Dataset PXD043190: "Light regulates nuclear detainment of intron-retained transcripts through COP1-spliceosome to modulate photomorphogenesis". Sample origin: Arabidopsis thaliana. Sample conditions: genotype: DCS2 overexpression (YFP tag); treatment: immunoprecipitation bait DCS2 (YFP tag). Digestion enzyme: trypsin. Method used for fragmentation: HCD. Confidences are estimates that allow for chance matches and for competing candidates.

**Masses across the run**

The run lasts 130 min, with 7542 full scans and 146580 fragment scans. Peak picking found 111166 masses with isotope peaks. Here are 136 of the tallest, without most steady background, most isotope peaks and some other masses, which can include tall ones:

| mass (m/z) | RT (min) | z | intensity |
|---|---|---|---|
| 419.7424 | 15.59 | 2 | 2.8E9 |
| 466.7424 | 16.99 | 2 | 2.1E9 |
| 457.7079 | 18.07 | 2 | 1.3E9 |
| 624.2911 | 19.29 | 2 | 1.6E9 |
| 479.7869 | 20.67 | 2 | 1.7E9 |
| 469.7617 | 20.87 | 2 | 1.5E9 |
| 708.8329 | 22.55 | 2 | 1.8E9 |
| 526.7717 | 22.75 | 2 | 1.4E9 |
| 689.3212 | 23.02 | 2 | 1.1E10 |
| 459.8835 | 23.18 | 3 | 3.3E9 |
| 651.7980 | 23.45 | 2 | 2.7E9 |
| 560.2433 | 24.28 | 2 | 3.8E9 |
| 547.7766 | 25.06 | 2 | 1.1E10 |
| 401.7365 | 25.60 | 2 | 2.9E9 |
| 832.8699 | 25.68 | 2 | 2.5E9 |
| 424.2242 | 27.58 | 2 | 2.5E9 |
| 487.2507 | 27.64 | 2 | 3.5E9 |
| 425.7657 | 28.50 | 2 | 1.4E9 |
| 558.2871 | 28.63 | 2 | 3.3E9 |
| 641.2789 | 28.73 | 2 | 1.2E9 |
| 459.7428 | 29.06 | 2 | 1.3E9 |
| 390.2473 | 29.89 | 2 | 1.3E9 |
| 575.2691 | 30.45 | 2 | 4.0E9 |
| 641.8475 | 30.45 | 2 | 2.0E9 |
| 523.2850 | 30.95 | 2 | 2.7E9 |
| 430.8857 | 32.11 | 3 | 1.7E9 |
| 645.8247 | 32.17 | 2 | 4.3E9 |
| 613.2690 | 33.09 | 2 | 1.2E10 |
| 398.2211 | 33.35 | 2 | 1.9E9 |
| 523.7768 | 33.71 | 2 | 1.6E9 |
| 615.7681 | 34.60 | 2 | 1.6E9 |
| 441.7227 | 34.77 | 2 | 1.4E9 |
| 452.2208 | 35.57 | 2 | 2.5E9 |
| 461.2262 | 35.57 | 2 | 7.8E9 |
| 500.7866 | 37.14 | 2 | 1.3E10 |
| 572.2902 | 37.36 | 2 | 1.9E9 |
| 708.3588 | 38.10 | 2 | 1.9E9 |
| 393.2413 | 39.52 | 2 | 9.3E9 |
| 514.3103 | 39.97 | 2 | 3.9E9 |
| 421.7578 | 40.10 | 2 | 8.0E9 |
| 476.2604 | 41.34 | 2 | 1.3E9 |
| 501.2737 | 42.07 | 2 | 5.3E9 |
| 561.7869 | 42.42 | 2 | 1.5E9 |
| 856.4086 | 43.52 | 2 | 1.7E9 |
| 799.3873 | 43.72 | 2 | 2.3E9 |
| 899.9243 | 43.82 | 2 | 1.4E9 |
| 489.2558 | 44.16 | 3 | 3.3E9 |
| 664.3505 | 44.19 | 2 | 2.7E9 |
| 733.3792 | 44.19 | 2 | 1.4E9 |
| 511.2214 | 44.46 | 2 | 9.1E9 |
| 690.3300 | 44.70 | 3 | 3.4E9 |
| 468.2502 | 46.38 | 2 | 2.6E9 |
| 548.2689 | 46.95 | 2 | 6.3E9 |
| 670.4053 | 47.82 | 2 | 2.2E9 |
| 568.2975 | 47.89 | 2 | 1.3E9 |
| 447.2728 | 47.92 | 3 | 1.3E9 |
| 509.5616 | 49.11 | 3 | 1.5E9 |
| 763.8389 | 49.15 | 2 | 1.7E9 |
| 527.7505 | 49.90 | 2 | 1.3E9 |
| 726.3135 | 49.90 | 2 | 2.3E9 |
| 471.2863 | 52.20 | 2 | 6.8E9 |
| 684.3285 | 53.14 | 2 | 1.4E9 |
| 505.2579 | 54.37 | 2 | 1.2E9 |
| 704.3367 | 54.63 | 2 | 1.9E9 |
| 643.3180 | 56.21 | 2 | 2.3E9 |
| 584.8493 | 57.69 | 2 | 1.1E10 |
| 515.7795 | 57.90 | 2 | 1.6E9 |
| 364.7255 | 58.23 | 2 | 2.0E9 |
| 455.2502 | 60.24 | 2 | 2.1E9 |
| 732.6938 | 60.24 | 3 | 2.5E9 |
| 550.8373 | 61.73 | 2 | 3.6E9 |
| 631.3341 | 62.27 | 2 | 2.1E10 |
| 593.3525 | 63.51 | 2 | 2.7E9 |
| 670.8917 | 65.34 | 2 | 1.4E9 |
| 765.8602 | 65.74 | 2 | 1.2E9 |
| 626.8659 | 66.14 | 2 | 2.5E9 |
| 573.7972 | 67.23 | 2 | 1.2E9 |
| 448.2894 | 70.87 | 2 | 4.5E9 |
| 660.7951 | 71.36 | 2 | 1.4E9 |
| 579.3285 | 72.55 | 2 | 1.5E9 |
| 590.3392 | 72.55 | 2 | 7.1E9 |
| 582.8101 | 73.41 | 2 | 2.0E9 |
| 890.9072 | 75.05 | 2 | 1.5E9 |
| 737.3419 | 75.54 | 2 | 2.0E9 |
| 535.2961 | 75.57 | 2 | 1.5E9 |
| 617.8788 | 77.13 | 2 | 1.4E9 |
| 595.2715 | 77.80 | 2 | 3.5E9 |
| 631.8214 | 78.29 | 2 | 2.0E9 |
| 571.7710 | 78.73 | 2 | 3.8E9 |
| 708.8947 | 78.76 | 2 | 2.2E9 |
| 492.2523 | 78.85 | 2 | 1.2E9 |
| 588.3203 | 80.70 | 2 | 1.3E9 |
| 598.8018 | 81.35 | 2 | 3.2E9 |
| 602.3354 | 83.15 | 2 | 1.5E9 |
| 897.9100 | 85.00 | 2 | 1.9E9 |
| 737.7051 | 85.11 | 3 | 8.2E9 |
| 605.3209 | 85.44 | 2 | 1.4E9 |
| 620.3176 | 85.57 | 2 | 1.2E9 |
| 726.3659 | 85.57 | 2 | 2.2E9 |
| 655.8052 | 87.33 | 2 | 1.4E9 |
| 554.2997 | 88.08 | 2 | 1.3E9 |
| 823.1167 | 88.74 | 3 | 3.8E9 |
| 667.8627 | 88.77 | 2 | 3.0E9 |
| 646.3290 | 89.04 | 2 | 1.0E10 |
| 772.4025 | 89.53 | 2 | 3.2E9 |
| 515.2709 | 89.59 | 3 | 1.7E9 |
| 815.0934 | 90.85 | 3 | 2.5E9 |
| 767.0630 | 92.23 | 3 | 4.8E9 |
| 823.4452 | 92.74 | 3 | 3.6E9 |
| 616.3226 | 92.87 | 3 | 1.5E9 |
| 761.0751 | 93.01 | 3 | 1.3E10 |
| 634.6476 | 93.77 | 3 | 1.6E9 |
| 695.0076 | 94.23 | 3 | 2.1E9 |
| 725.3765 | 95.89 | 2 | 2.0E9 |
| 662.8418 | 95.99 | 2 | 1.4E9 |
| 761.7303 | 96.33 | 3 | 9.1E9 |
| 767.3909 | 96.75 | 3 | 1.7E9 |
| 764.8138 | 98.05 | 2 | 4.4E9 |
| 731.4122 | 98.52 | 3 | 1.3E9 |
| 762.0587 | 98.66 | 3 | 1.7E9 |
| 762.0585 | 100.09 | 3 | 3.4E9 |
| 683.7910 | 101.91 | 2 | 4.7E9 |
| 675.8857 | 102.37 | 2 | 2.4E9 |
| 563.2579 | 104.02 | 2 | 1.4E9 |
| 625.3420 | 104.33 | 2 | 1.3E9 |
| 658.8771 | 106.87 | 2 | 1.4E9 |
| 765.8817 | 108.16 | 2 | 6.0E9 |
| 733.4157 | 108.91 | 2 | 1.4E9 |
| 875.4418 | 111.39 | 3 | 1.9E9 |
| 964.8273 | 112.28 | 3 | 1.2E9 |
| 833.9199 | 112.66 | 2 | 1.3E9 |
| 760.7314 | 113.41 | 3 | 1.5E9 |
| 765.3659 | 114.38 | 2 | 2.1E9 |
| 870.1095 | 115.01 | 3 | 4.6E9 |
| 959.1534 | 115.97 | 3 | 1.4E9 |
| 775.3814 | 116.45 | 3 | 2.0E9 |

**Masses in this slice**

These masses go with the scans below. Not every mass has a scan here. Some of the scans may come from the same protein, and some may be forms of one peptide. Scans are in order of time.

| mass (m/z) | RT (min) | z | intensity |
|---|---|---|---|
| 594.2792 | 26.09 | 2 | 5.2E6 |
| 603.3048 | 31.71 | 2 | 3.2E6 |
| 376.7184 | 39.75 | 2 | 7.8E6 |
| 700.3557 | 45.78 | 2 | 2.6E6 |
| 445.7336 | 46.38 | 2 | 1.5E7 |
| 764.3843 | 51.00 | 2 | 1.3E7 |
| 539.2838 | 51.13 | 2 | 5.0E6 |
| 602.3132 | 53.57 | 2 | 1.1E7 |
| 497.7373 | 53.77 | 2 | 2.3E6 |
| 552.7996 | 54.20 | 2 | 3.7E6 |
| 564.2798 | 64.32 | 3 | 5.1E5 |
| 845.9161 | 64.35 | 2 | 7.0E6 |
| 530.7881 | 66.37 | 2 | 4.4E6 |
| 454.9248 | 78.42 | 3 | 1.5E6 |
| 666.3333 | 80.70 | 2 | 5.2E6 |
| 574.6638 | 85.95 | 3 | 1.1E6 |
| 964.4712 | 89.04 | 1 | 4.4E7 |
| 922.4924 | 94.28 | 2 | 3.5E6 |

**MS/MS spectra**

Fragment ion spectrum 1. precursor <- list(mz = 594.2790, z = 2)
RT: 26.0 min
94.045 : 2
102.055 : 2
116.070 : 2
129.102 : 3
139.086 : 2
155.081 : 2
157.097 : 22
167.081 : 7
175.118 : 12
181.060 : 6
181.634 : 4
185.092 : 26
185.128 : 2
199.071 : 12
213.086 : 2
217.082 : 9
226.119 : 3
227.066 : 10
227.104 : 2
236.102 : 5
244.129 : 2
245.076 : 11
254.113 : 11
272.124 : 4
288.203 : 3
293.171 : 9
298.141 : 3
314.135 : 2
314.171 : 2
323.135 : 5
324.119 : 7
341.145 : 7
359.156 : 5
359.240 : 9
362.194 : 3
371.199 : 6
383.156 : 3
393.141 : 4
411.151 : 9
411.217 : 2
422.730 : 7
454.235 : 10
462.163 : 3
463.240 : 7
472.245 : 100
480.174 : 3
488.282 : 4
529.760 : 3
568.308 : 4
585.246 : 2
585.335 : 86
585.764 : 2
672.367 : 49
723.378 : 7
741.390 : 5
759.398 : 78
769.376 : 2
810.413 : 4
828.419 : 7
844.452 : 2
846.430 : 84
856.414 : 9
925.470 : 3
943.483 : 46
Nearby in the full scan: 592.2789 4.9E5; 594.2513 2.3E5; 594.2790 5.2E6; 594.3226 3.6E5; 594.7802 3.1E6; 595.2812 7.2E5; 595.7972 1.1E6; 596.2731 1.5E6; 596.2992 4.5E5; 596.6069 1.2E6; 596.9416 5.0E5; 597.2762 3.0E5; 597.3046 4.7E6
Peak labels: a(1)+ 102.055, internal PS-CO 157.097, internal PS-H2O 167.081, y(1)+ 175.118, internal PS 185.092, internal AI 185.128, internal DP 213.086, a(2)+ 217.082, b(2)-H2O+ 227.066, internal PE 227.104, b(2)+ 245.076, internal PSS-H2O 254.113, internal PSS 272.124, y(2)+ 288.203, y(5)++ 293.171, internal PEA 298.141, a(3)+ 314.135, internal EAI 314.171, b(3)-H2O+ 324.119, internal PSSS 359.156, y(3)+ 359.240, y(7)-H2O++ 371.199, b(4)-H2O+ 411.151, y(9)-H2O++ 463.240, y(9)++ 472.245, y(4)+ 488.282, y(10)++ 529.760, y(5)-NH3+ 568.308, y(5)+ 585.335, prec-NH3++ 585.764, y(6)+ 672.367, y(7)-H2O+ 741.390, y(7)+ 759.398, y(8)-H2O+ 828.419, y(8)+ 846.430, y(9)-H2O+ 925.470, y(9)+ 943.483
Candidate: EDPSSSPEAIR, probability 99%

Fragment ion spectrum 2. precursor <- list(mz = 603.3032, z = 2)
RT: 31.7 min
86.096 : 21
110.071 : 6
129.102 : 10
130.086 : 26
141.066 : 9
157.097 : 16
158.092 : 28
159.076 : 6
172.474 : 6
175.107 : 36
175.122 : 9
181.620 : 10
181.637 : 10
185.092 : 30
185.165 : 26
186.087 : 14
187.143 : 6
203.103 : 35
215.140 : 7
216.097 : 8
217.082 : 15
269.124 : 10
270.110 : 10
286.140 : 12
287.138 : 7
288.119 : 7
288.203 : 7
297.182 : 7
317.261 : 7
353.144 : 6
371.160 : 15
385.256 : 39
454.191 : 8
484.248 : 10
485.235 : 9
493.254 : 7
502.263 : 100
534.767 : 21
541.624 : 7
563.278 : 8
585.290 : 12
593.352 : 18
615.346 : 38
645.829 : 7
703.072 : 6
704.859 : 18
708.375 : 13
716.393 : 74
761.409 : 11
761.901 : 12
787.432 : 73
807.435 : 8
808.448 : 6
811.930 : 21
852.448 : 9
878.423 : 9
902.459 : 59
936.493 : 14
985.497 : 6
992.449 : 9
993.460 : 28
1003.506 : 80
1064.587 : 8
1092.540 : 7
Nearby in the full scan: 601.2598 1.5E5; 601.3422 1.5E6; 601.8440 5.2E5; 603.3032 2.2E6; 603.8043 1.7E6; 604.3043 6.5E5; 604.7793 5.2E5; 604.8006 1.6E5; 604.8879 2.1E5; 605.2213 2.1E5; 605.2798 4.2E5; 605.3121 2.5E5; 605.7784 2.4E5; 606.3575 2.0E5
Peak labels: imm(L/I) 86.096, y(1)-NH3+ 158.092, a(2)+ 175.107, y(1)+ 175.122, b(2)-H2O+ 185.092, internal TL-CO 187.143, b(2)+ 203.103, internal TL 215.140, internal TD 217.082, internal TDA-H2O 270.110, b(3)-H2O+ 286.140, y(2)-NH3+ 287.138, internal TDA 288.119, y(4)-H2O+ 484.248, y(4)-NH3+ 485.235, y(9)-H2O++ 493.254, y(4)+ 502.263, y(5)+ 615.346, y(6)+ 716.393, y(7)+ 787.432, y(9)-H2O+ 985.497, y(9)+ 1003.506
Candidate: TTTDATLPTER, probability 99%

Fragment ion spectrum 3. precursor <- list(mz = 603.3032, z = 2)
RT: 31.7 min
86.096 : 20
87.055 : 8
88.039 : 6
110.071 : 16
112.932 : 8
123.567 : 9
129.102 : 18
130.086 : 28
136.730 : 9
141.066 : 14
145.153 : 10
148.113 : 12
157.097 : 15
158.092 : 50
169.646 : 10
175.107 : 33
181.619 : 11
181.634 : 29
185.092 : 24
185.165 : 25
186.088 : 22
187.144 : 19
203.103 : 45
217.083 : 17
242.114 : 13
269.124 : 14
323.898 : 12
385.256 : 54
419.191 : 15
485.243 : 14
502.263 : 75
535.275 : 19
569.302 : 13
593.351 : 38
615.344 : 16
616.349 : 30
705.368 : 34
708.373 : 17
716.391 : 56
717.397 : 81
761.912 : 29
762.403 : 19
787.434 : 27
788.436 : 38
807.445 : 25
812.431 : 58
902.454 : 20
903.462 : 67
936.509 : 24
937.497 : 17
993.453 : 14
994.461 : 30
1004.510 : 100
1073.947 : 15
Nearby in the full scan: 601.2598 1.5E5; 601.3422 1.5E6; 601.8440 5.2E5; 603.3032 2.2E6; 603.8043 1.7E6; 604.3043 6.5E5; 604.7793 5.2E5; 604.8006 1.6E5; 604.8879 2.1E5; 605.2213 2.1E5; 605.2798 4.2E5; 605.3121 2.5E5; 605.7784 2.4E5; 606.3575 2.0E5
Same precursor as scan 2 and at about the same time. Shared peaks include scan 2's b(2)+, y(4)+, y(5)+, y(6)+ and y(7)+.
Peak labels: imm(L/I) 86.096, imm(D) 88.039, y(1)-NH3+ 158.092, a(2)+ 175.107, b(2)-H2O+ 185.092, b(2)+ 203.103, y(4)-NH3+ 485.243, y(4)+ 502.263, y(5)+ 615.344, y(6)+ 716.391, y(7)+ 787.434, b(9)+ 902.454
Candidate: TTTDATLPTER, probability 99%

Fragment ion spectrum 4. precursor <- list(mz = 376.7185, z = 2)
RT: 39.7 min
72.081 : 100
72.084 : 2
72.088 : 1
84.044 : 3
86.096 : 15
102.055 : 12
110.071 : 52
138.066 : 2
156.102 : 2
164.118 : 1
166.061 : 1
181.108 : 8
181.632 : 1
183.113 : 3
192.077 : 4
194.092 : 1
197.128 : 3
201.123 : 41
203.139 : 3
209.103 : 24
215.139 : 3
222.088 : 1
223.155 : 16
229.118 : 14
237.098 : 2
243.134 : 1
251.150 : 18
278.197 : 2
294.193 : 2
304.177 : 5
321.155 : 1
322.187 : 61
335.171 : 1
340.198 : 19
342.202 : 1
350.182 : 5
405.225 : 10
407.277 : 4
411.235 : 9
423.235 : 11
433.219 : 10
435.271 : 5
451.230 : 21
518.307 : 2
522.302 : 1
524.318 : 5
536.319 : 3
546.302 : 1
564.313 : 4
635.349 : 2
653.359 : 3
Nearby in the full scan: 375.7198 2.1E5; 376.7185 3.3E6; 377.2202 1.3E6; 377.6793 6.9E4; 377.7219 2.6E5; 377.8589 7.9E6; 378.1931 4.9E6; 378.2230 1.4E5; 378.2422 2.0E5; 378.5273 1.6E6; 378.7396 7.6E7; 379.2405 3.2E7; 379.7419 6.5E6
Peak labels: imm(V) 72.081, imm(E-H2O) 84.044, imm(L/I) 86.096, imm(E) 102.055, imm(H) 110.071, internal AH-CO 181.108, a(2)+ 201.123, y(2)+ 203.139, internal AH 209.103, internal EI-CO 215.139, internal HI-CO 223.155, b(2)+ 229.118, internal EI 243.134, internal HI 251.150, y(3)-H2O+ 322.187, y(3)+ 340.198, b(3)+ 342.202, y(4)+ 411.235, internal IAHI 435.271, internal EIAH 451.230, y(5)+ 524.318, y(6)-H2O+ 635.349, y(6)+ 653.359
Candidate: VEIAHIA, probability 80%

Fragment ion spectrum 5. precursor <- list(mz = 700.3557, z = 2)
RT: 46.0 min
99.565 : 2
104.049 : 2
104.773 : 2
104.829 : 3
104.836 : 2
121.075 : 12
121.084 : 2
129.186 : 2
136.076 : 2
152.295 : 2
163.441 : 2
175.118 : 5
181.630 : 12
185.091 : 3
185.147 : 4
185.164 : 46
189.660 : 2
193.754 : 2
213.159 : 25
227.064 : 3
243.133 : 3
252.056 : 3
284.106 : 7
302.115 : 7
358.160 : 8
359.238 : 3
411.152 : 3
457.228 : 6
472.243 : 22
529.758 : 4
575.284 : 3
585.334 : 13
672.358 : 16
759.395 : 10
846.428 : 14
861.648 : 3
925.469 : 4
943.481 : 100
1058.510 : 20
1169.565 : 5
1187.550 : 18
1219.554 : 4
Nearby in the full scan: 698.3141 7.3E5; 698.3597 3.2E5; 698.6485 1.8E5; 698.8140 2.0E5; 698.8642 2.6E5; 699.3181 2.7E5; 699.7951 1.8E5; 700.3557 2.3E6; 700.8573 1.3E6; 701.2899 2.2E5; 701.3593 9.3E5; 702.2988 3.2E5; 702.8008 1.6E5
Compared with scan 1, the neutral mass is about 212.15 Da heavier. Recurring here: that scan's y(1)+, y(3)+, y(5)+, y(7)+, y(8)+, y(9)+, y(9)++ and y(10)++. Moved by the same mass: scan 1's b(2)+ to 457.228 (b(4)+ here).
Peak labels: y(1)+ 175.118, internal PS 185.091, a(2)+ 185.164, b(2)+ 213.159, internal LE 243.133, internal LED 358.160, y(3)+ 359.238, b(4)+ 457.228, y(9)++ 472.243, y(10)++ 529.758, y(5)+ 585.334, y(7)+ 759.395, y(8)+ 846.428, y(9)-H2O+ 925.469, y(9)+ 943.481, y(10)+ 1058.510, y(11)+ 1187.550
Candidate: VLEDPSSSPEAIR, probability 99%

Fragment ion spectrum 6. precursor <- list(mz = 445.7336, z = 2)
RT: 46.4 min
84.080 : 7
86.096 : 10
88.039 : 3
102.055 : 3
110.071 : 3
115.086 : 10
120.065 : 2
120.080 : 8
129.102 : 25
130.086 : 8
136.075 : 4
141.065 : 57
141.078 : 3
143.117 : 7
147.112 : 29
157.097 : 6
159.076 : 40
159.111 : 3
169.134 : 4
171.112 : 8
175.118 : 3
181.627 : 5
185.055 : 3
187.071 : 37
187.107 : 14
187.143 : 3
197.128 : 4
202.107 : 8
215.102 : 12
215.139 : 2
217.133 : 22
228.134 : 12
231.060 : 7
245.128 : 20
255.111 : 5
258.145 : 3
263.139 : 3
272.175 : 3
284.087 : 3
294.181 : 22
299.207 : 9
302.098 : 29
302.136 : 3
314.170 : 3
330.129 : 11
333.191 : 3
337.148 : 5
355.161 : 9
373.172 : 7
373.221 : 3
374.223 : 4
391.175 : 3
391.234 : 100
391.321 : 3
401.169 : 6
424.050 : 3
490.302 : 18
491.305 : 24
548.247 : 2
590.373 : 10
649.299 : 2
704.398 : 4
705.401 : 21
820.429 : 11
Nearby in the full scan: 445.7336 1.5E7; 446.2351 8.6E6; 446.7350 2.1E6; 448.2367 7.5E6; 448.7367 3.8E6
Peak labels: imm(K-NH3) 84.080, imm(D) 88.039, imm(F) 120.080, y(1)-H2O+ 129.102, y(1)-NH3+ 130.086, y(1)+ 147.112, a(2)+ 159.076, internal VP-CO 169.134, b(2)+ 187.071, internal DV-CO 187.107, internal VP 197.128, internal DV 215.102, internal PF-CO 217.133, internal DD 231.060, internal PF 245.128, b(3)-H2O+ 284.087, y(2)+ 294.181, b(3)+ 302.098, internal DVV 314.170, internal DDV 330.129, a(4)+ 373.172, y(3)-H2O+ 373.221, y(3)+ 391.234, b(4)+ 401.169, y(4)+ 490.302, y(6)+ 704.398
Candidate: ADDVVPFK, probability 99%

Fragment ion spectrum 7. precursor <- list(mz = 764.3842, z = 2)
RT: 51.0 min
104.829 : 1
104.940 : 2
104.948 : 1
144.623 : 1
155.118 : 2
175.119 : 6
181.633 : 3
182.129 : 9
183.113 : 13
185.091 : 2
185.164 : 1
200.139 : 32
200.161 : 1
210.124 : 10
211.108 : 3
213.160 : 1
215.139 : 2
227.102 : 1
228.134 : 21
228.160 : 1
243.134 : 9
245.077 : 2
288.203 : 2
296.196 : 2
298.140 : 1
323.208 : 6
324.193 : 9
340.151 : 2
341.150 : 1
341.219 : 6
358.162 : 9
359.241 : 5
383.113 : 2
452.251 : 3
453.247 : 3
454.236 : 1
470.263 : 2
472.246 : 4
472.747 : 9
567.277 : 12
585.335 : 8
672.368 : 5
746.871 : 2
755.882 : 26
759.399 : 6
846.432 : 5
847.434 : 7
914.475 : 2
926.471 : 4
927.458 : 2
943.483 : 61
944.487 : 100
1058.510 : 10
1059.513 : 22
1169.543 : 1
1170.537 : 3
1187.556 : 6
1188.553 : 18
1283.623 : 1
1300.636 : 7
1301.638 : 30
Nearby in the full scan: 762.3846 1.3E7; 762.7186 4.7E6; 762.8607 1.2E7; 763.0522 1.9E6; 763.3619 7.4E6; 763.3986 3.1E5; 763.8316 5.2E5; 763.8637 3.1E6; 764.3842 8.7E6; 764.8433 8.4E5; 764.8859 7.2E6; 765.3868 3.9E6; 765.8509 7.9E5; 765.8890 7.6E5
Relative to scan 5, this peptide measures about 128.06 Da heavier. Shared peaks include scan 5's y(3)+, y(5)+, y(7)+, y(8)+, y(9)+, y(9)++, y(10)+ and y(11)+. Moved by the same mass: that scan's b(2)+ to 341.219 (b(3)+ here).
Peak labels: y(1)+ 175.119, internal PS 185.091, internal VL-CO 185.164, a(2)+ 200.139, b(2)-H2O+ 210.124, b(2)-NH3+ 211.108, internal VL 213.160, internal LE-CO 215.139, internal PE 227.102, b(2)+ 228.134, internal LE 243.134, internal ED 245.077, y(2)+ 288.203, internal PEA 298.140, b(3)-H2O+ 323.208, b(3)-NH3+ 324.193, internal LED-H2O 340.151, b(3)+ 341.219, internal LED 358.162, y(3)+ 359.241, b(4)-H2O+ 452.251, b(4)+ 470.263, y(9)++ 472.246, b(5)-H2O+ 567.277, y(5)+ 585.335, y(6)+ 672.368, y(7)+ 759.399, y(8)+ 846.432, y(9)+ 943.483, y(10)+ 1058.510, b(11)+ 1169.543, y(11)-NH3+ 1170.537, y(11)+ 1187.556, y(12)-NH3+ 1283.623, y(12)+ 1300.636
Candidate: QVLEDPSSSPEAIR, probability 99%

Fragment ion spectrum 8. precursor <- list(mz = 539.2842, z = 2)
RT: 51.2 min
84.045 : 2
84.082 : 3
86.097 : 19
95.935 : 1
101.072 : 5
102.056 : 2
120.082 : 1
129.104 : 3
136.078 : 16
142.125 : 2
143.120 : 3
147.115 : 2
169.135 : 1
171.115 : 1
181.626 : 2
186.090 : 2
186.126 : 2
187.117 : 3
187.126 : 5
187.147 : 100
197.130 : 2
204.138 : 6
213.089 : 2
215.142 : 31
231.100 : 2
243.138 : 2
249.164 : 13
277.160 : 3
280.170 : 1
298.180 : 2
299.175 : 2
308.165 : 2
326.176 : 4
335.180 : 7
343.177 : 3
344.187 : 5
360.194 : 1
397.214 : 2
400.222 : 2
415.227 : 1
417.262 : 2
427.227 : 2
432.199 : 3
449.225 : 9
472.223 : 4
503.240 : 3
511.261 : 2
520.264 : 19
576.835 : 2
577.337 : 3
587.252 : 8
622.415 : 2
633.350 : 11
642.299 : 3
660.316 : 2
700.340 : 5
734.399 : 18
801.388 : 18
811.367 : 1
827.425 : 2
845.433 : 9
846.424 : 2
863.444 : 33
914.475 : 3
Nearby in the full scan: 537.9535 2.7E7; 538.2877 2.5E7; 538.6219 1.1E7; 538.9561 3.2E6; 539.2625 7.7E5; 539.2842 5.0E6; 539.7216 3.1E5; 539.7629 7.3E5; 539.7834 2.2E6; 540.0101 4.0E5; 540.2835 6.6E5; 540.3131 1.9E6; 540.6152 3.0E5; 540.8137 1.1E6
Peak labels: imm(E-H2O) 84.045, imm(K-NH3) 84.082, imm(L/I) 86.097, imm(E) 102.056, y(1)-H2O+ 129.104, y(1)+ 147.115, internal AN 186.090, y(2)-H2O+ 186.126, a(2)+ 187.147, b(2)-H2O+ 197.130, y(2)+ 204.138, internal ET-H2O 213.089, b(2)+ 215.142, internal ET 231.100, internal LE 243.138, internal IAN 299.175, b(3)-H2O+ 326.176, y(3)+ 335.180, b(3)+ 344.187, internal ETIA 415.227, b(4)-H2O+ 427.227, y(4)-NH3+ 432.199, y(4)+ 449.225, y(5)-NH3+ 503.240, y(5)+ 520.264, y(6)+ 633.350, y(7)+ 734.399, y(8)-H2O+ 845.433, y(8)-NH3+ 846.424, y(8)+ 863.444
Candidate: TLETIANMGK, probability 99%

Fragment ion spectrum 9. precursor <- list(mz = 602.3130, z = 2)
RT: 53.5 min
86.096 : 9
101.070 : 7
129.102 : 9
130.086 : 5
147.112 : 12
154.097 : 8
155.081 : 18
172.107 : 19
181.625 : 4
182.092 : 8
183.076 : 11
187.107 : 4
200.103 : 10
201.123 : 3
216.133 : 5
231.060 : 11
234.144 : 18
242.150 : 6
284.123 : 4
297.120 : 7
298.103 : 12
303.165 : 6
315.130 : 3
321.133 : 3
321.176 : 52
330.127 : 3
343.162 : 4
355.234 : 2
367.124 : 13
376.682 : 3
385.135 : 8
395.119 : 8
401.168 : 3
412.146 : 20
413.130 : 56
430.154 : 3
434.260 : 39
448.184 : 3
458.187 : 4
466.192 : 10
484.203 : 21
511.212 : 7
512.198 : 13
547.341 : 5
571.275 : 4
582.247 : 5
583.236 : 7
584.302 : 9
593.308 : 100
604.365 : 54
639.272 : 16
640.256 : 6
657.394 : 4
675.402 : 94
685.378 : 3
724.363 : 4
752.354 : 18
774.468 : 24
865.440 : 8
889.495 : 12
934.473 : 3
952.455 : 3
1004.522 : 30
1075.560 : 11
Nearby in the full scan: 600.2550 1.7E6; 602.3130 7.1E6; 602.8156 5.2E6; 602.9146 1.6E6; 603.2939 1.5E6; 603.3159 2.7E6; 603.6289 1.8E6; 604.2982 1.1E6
Peak labels: imm(L/I) 86.096, a(1)+ 101.070, y(1)-H2O+ 129.102, y(1)-NH3+ 130.086, y(1)+ 147.112, a(2)+ 172.107, b(2)-H2O+ 182.092, b(2)-NH3+ 183.076, b(2)+ 200.103, internal IS 201.123, y(2)-H2O+ 216.133, internal DD 231.060, y(2)+ 234.144, internal AGI 242.150, b(3)-H2O+ 297.120, b(3)-NH3+ 298.103, y(3)-H2O+ 303.165, b(3)+ 315.130, y(3)+ 321.176, internal DDV 330.127, internal DVAG 343.162, internal AGII 355.234, internal ADDV 401.168, b(4)-H2O+ 412.146, b(4)-NH3+ 413.130, b(4)+ 430.154, y(4)+ 434.260, b(5)-H2O+ 511.212, b(5)-NH3+ 512.198, y(5)+ 547.341, b(6)-H2O+ 582.247, b(6)-NH3+ 583.236, prec-H2O++ 593.308, y(6)+ 604.365, b(7)-H2O+ 639.272, b(7)-NH3+ 640.256, y(7)-H2O+ 657.394, y(7)+ 675.402, b(8)-H2O+ 752.354, y(8)+ 774.468, b(9)-H2O+ 865.440, y(9)+ 889.495, y(10)+ 1004.522, y(11)+ 1075.560
Candidate: QADDVAGIISSK, probability 99%

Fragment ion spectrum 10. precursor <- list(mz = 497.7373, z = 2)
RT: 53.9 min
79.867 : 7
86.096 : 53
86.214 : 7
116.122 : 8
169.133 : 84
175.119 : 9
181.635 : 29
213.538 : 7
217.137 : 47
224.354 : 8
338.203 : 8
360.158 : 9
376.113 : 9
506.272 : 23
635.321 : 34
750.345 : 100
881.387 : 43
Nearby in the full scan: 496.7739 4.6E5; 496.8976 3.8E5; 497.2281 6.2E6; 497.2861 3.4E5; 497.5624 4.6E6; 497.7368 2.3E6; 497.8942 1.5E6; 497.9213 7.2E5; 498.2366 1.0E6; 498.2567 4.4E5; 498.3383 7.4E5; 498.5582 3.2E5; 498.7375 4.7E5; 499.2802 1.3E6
Peak labels: imm(L/I) 86.096, y(1)+ 175.119, a(2)+ 217.137, b(3)+ 360.158, y(4)+ 506.272, y(5)+ 635.321, y(6)+ 750.345, y(7)+ 881.387
Candidate: LMDEMLSR, probability 99%

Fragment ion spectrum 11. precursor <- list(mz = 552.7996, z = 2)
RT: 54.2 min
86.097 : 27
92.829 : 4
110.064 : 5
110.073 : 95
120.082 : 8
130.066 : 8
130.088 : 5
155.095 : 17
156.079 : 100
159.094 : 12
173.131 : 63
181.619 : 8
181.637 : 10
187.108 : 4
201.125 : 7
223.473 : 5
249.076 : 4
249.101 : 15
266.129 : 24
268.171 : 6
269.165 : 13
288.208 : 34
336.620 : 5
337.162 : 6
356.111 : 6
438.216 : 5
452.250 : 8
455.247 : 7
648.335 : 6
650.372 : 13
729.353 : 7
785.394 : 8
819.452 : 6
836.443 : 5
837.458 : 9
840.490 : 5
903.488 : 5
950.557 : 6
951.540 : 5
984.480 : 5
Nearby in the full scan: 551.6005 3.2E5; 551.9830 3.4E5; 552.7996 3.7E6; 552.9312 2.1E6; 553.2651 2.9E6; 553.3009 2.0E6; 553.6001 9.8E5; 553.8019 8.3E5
Peak labels: imm(L/I) 86.097, imm(H) 110.073, y(1)+ 156.079, imm(W) 159.094, b(2)-NH3+ 249.101, b(2)+ 266.129, y(2)+ 269.165, b(4)+ 438.216, y(3)+ 455.247, b(6)+ 650.372
Candidate: HQATIVWLH, probability 50%; else HQATLVWLH, probability 50%
The I/L forms fit the peaks equally well.

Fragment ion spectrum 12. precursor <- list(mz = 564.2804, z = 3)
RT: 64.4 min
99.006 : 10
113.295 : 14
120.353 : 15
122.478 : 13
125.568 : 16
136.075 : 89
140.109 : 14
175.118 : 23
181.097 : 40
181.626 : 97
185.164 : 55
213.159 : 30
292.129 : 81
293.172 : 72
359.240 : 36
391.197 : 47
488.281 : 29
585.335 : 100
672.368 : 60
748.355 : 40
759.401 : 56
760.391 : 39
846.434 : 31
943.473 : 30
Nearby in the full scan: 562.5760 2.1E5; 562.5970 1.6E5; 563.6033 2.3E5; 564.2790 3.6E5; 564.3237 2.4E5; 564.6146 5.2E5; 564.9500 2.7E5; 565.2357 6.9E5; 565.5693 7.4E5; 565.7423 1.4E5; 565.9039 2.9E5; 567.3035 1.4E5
Relative to scan 7, this peptide measures about 163.07 Da heavier. Shared peaks include scan 7's y(1)+, y(3)+, y(5)+, y(6)+, y(7)+, y(8)+ and y(9)+. Shifted by that mass: scan 7's b(2)+ to 391.197 (b(3)+ here).
Peak labels: imm(Y) 136.075, y(1)+ 175.118, internal VL-CO 185.164, internal VL 213.159, b(2)+ 292.129, y(5)++ 293.172, y(3)+ 359.240, b(3)+ 391.197, y(4)+ 488.281, y(5)+ 585.335, y(6)+ 672.368, b(6)+ 748.355, y(7)+ 759.401, y(8)+ 846.434, y(9)+ 943.473
Candidate: YQVLEDPSSSPEAIR, probability 99%

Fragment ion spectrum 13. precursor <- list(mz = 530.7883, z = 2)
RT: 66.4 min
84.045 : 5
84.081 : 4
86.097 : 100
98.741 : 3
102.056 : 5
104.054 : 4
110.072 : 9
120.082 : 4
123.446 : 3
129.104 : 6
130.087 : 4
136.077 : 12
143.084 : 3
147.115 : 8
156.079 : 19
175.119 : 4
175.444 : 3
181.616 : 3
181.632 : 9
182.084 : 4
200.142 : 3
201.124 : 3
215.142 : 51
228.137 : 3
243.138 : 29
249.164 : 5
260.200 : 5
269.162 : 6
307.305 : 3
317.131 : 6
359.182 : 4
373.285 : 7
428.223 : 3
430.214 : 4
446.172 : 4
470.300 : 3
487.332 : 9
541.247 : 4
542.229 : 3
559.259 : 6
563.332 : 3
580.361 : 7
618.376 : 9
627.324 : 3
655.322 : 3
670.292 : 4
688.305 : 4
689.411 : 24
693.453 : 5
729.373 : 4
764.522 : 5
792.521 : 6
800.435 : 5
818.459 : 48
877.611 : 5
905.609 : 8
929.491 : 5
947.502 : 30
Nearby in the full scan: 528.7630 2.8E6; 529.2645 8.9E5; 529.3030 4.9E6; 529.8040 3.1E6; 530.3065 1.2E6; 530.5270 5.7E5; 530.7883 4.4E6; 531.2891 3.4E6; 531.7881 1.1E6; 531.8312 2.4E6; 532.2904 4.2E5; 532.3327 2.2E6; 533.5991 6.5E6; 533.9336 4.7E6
Peak labels: imm(E-H2O) 84.045, imm(K-NH3) 84.081, imm(L/I) 86.097, imm(E) 102.056, imm(M) 104.054, y(1)-H2O+ 129.104, y(1)-NH3+ 130.087, y(1)+ 147.115, internal NL-CO 200.142, a(2)+ 215.142, internal NL 228.137, b(2)+ 243.138, y(2)+ 260.200, internal AMN 317.131, internal MNL 359.182, y(3)+ 373.285, y(4)-NH3+ 470.300, y(4)+ 487.332, y(5)+ 618.376, b(6)-H2O+ 670.292, b(6)+ 688.305, y(6)+ 689.411, y(7)-H2O+ 800.435, y(7)+ 818.459, y(8)-H2O+ 929.491, y(8)+ 947.502
Candidate: IEEAMNLLK, probability 99%

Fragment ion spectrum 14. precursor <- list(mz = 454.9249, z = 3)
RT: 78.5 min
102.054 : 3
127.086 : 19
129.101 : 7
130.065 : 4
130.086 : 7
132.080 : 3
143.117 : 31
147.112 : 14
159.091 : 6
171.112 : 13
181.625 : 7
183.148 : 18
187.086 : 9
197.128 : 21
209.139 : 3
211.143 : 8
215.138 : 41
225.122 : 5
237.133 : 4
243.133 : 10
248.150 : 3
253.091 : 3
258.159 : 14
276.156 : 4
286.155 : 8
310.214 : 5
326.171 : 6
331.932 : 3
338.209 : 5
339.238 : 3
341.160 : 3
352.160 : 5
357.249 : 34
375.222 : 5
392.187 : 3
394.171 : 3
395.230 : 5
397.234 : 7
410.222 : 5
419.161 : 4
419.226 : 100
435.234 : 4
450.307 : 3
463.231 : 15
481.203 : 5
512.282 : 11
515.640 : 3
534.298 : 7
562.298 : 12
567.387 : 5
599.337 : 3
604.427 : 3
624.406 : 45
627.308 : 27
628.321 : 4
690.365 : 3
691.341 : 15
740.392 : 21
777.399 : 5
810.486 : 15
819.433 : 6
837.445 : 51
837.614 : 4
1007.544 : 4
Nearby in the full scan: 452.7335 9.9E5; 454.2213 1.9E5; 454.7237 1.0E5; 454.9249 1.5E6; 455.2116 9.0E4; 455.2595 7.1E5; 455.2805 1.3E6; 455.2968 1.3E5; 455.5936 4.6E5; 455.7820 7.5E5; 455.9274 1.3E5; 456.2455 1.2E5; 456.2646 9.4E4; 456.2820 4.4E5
Peak labels: a(1)+ 102.054, y(1)-H2O+ 129.101, y(1)-NH3+ 130.086, internal IG-CO 143.117, y(1)+ 147.112, internal IG 171.112, internal LP-CO 183.148, internal HV-CO 209.139, internal LP 211.143, a(2)+ 215.138, b(2)-H2O+ 225.122, internal HV 237.133, b(2)+ 243.133, internal DH 253.091, y(2)+ 276.156, internal PLD 326.171, b(3)-H2O+ 338.209, internal DHV 352.160, y(3)+ 375.222, b(4)-H2O+ 395.230, y(7)-H2O++ 410.222, y(7)++ 419.226, internal PLDH 463.231, internal DHVE 481.203, y(4)+ 512.282, internal PLDHV 562.298, y(5)+ 627.308, internal PLDHVE 691.341, y(6)+ 740.392, y(7)-H2O+ 819.433, y(7)+ 837.445, y(9)+ 1007.544
Candidate: ELIGLPLDHVEK, probability 99%

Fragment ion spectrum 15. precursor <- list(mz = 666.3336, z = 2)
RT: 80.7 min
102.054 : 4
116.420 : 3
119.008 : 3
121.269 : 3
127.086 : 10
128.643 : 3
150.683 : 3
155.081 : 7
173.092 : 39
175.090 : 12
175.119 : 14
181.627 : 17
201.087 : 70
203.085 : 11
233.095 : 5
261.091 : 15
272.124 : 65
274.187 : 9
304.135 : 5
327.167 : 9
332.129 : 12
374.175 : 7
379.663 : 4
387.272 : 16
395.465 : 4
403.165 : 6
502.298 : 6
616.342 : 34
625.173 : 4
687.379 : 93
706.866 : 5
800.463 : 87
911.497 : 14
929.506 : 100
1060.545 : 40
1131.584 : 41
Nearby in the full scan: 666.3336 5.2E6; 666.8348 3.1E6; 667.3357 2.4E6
Peak labels: imm(E) 102.054, a(2)+ 173.092, internal AM-CO 175.090, y(1)+ 175.119, b(2)+ 201.087, internal AM 203.085, internal ME-CO 233.095, internal ME 261.091, b(3)+ 272.124, y(2)+ 274.187, internal EAM 332.129, internal MEL 374.175, y(3)+ 387.272, b(4)+ 403.165, y(4)+ 502.298, y(5)+ 616.342, y(6)+ 687.379, y(7)+ 800.463, y(8)-H2O+ 911.497, y(8)+ 929.506, y(9)+ 1060.545, y(10)+ 1131.584
Candidate: AEAMELANDLVR, probability 99%

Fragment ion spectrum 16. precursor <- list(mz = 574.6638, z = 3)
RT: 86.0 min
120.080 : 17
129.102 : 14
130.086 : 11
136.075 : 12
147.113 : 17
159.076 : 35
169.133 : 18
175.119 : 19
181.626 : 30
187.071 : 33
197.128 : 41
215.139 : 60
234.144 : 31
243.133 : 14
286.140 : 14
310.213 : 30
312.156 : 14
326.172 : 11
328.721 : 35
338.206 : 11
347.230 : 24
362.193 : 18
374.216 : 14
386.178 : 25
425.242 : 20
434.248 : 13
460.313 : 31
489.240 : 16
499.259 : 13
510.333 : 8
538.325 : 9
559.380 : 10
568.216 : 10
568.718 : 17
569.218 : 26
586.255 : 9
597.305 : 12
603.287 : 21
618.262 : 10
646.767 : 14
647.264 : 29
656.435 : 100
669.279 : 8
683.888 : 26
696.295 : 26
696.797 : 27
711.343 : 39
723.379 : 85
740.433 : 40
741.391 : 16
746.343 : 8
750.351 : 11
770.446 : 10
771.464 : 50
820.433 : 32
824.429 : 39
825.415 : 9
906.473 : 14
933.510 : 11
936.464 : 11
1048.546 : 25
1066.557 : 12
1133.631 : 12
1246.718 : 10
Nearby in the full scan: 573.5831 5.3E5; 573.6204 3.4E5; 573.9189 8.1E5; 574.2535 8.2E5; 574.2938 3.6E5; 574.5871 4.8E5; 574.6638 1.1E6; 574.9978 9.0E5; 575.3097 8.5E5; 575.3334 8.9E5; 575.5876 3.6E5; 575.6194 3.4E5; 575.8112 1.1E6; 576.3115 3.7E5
Peak labels: y(1)-H2O+ 129.102, y(1)-NH3+ 130.086, y(1)+ 147.113, internal PV-CO 169.133, internal PV 197.128, a(2)+ 215.139, y(2)+ 234.144, b(2)+ 243.133, internal PVL 310.213, internal DPV 312.156, internal DPL 326.172, y(6)++ 328.721, b(3)-H2O+ 338.206, y(3)+ 347.230, b(6)-H2O++ 362.193, internal NRD 386.178, internal LDPV 425.242, y(4)+ 460.313, internal PVLIS 510.333, y(5)+ 559.380, y(6)+ 656.435, y(12)++ 683.888, b(6)-H2O+ 723.379, y(13)++ 740.433, b(6)+ 741.391, y(7)+ 771.464, b(7)-H2O+ 820.433, b(8)-H2O+ 933.510, b(9)-H2O+ 1048.546, b(9)+ 1066.557
Candidate: ELINRDPLDPVLISK, probability 99%

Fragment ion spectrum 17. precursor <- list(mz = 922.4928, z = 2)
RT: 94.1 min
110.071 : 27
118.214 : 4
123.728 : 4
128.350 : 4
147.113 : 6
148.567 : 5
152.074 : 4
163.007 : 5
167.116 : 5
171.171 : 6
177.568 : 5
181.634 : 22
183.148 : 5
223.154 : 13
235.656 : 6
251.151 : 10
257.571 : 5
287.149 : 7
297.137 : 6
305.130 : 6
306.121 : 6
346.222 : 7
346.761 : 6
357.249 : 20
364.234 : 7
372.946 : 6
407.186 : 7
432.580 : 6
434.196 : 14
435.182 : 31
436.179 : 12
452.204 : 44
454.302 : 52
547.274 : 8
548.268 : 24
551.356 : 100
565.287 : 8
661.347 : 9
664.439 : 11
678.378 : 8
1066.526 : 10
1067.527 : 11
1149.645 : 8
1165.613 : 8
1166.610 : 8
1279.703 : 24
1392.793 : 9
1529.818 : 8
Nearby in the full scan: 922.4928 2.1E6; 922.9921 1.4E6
Peak labels: imm(H) 110.071, y(1)+ 147.113, internal HI-CO 223.154, internal HI 251.151, a(2)+ 287.149, b(2)-H2O+ 297.137, y(3)+ 357.249, b(3)-H2O+ 434.196, b(3)-NH3+ 435.182, b(3)+ 452.204, y(4)+ 454.302, b(4)-H2O+ 547.274, y(5)+ 551.356, b(4)+ 565.287, y(6)+ 664.439
Candidate: QWHITVNGEDIPPPIK, probability 90%

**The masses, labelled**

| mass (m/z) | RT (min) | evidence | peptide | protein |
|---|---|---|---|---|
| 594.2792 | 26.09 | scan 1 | EDPSSSPEAIR | RPN6 |
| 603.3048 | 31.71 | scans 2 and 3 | TTTDATLPTER | At3g04760 |
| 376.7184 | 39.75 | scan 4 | VEIAHIA (uncertain) | RPN6, if the peptide is right |
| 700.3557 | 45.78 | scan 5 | VLEDPSSSPEAIR | RPN6 |
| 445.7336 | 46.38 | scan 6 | ADDVVPFK | Phospholipase/carboxylesterase/thioesterase domain-containing protein (A0A5S9Y6D6) |
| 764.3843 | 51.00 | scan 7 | QVLEDPSSSPEAIR | RPN6 |
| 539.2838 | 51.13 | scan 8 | TLETIANMGK | RPN6 |
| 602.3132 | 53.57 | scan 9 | QADDVAGIISSK | RPN6 |
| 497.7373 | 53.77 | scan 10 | LMDEMLSR | At3g04760 |
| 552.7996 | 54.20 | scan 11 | HQATIVWLH (I or L uncertain) | Phospholipase/carboxylesterase/thioesterase domain-containing protein (A0A5S9Y6D6) |
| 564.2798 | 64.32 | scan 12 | YQVLEDPSSSPEAIR | RPN6 |
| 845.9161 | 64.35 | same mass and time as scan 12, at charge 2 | YQVLEDPSSSPEAIR | RPN6 |
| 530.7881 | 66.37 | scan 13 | IEEAMNLLK | At3g04760 |
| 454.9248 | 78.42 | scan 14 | ELIGLPLDHVEK | RPN6 |
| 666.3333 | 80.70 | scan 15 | AEAMELANDLVR | At3g04760 |
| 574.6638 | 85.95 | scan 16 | ELINRDPLDPVLISK | TRAPPC12 |
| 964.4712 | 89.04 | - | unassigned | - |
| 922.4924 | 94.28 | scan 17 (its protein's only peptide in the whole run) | QWHITVNGEDIPPPIK | RH43 (rests on one peptide) |

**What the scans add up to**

- Scans 1, 5, 7, 8, 9, 12 and 14: 7 peptides of 26S proteasome non-ATPase regulatory subunit 11 homolog (RPN6, Q9LP45). These scans cover residues 27-41, 259-270, 348-359 and 396-405 of its 419 residues. Scan 4 may belong here too.
- Scans 2, 3, 10, 13 and 15: 4 peptides of Pentatricopeptide repeat-containing protein At3g04760, chloroplastic (At3g04760, Q9SR00). These scans cover residues 67-77, 250-257, 349-357 and 560-571 of its 602 residues.
- Scans 6 and 11: 2 peptides of Phospholipase/carboxylesterase/thioesterase domain-containing protein (C24_LOCUS22692, A0A5S9Y6D6). These scans cover residues 68-76 and 232-239 of its 298 residues.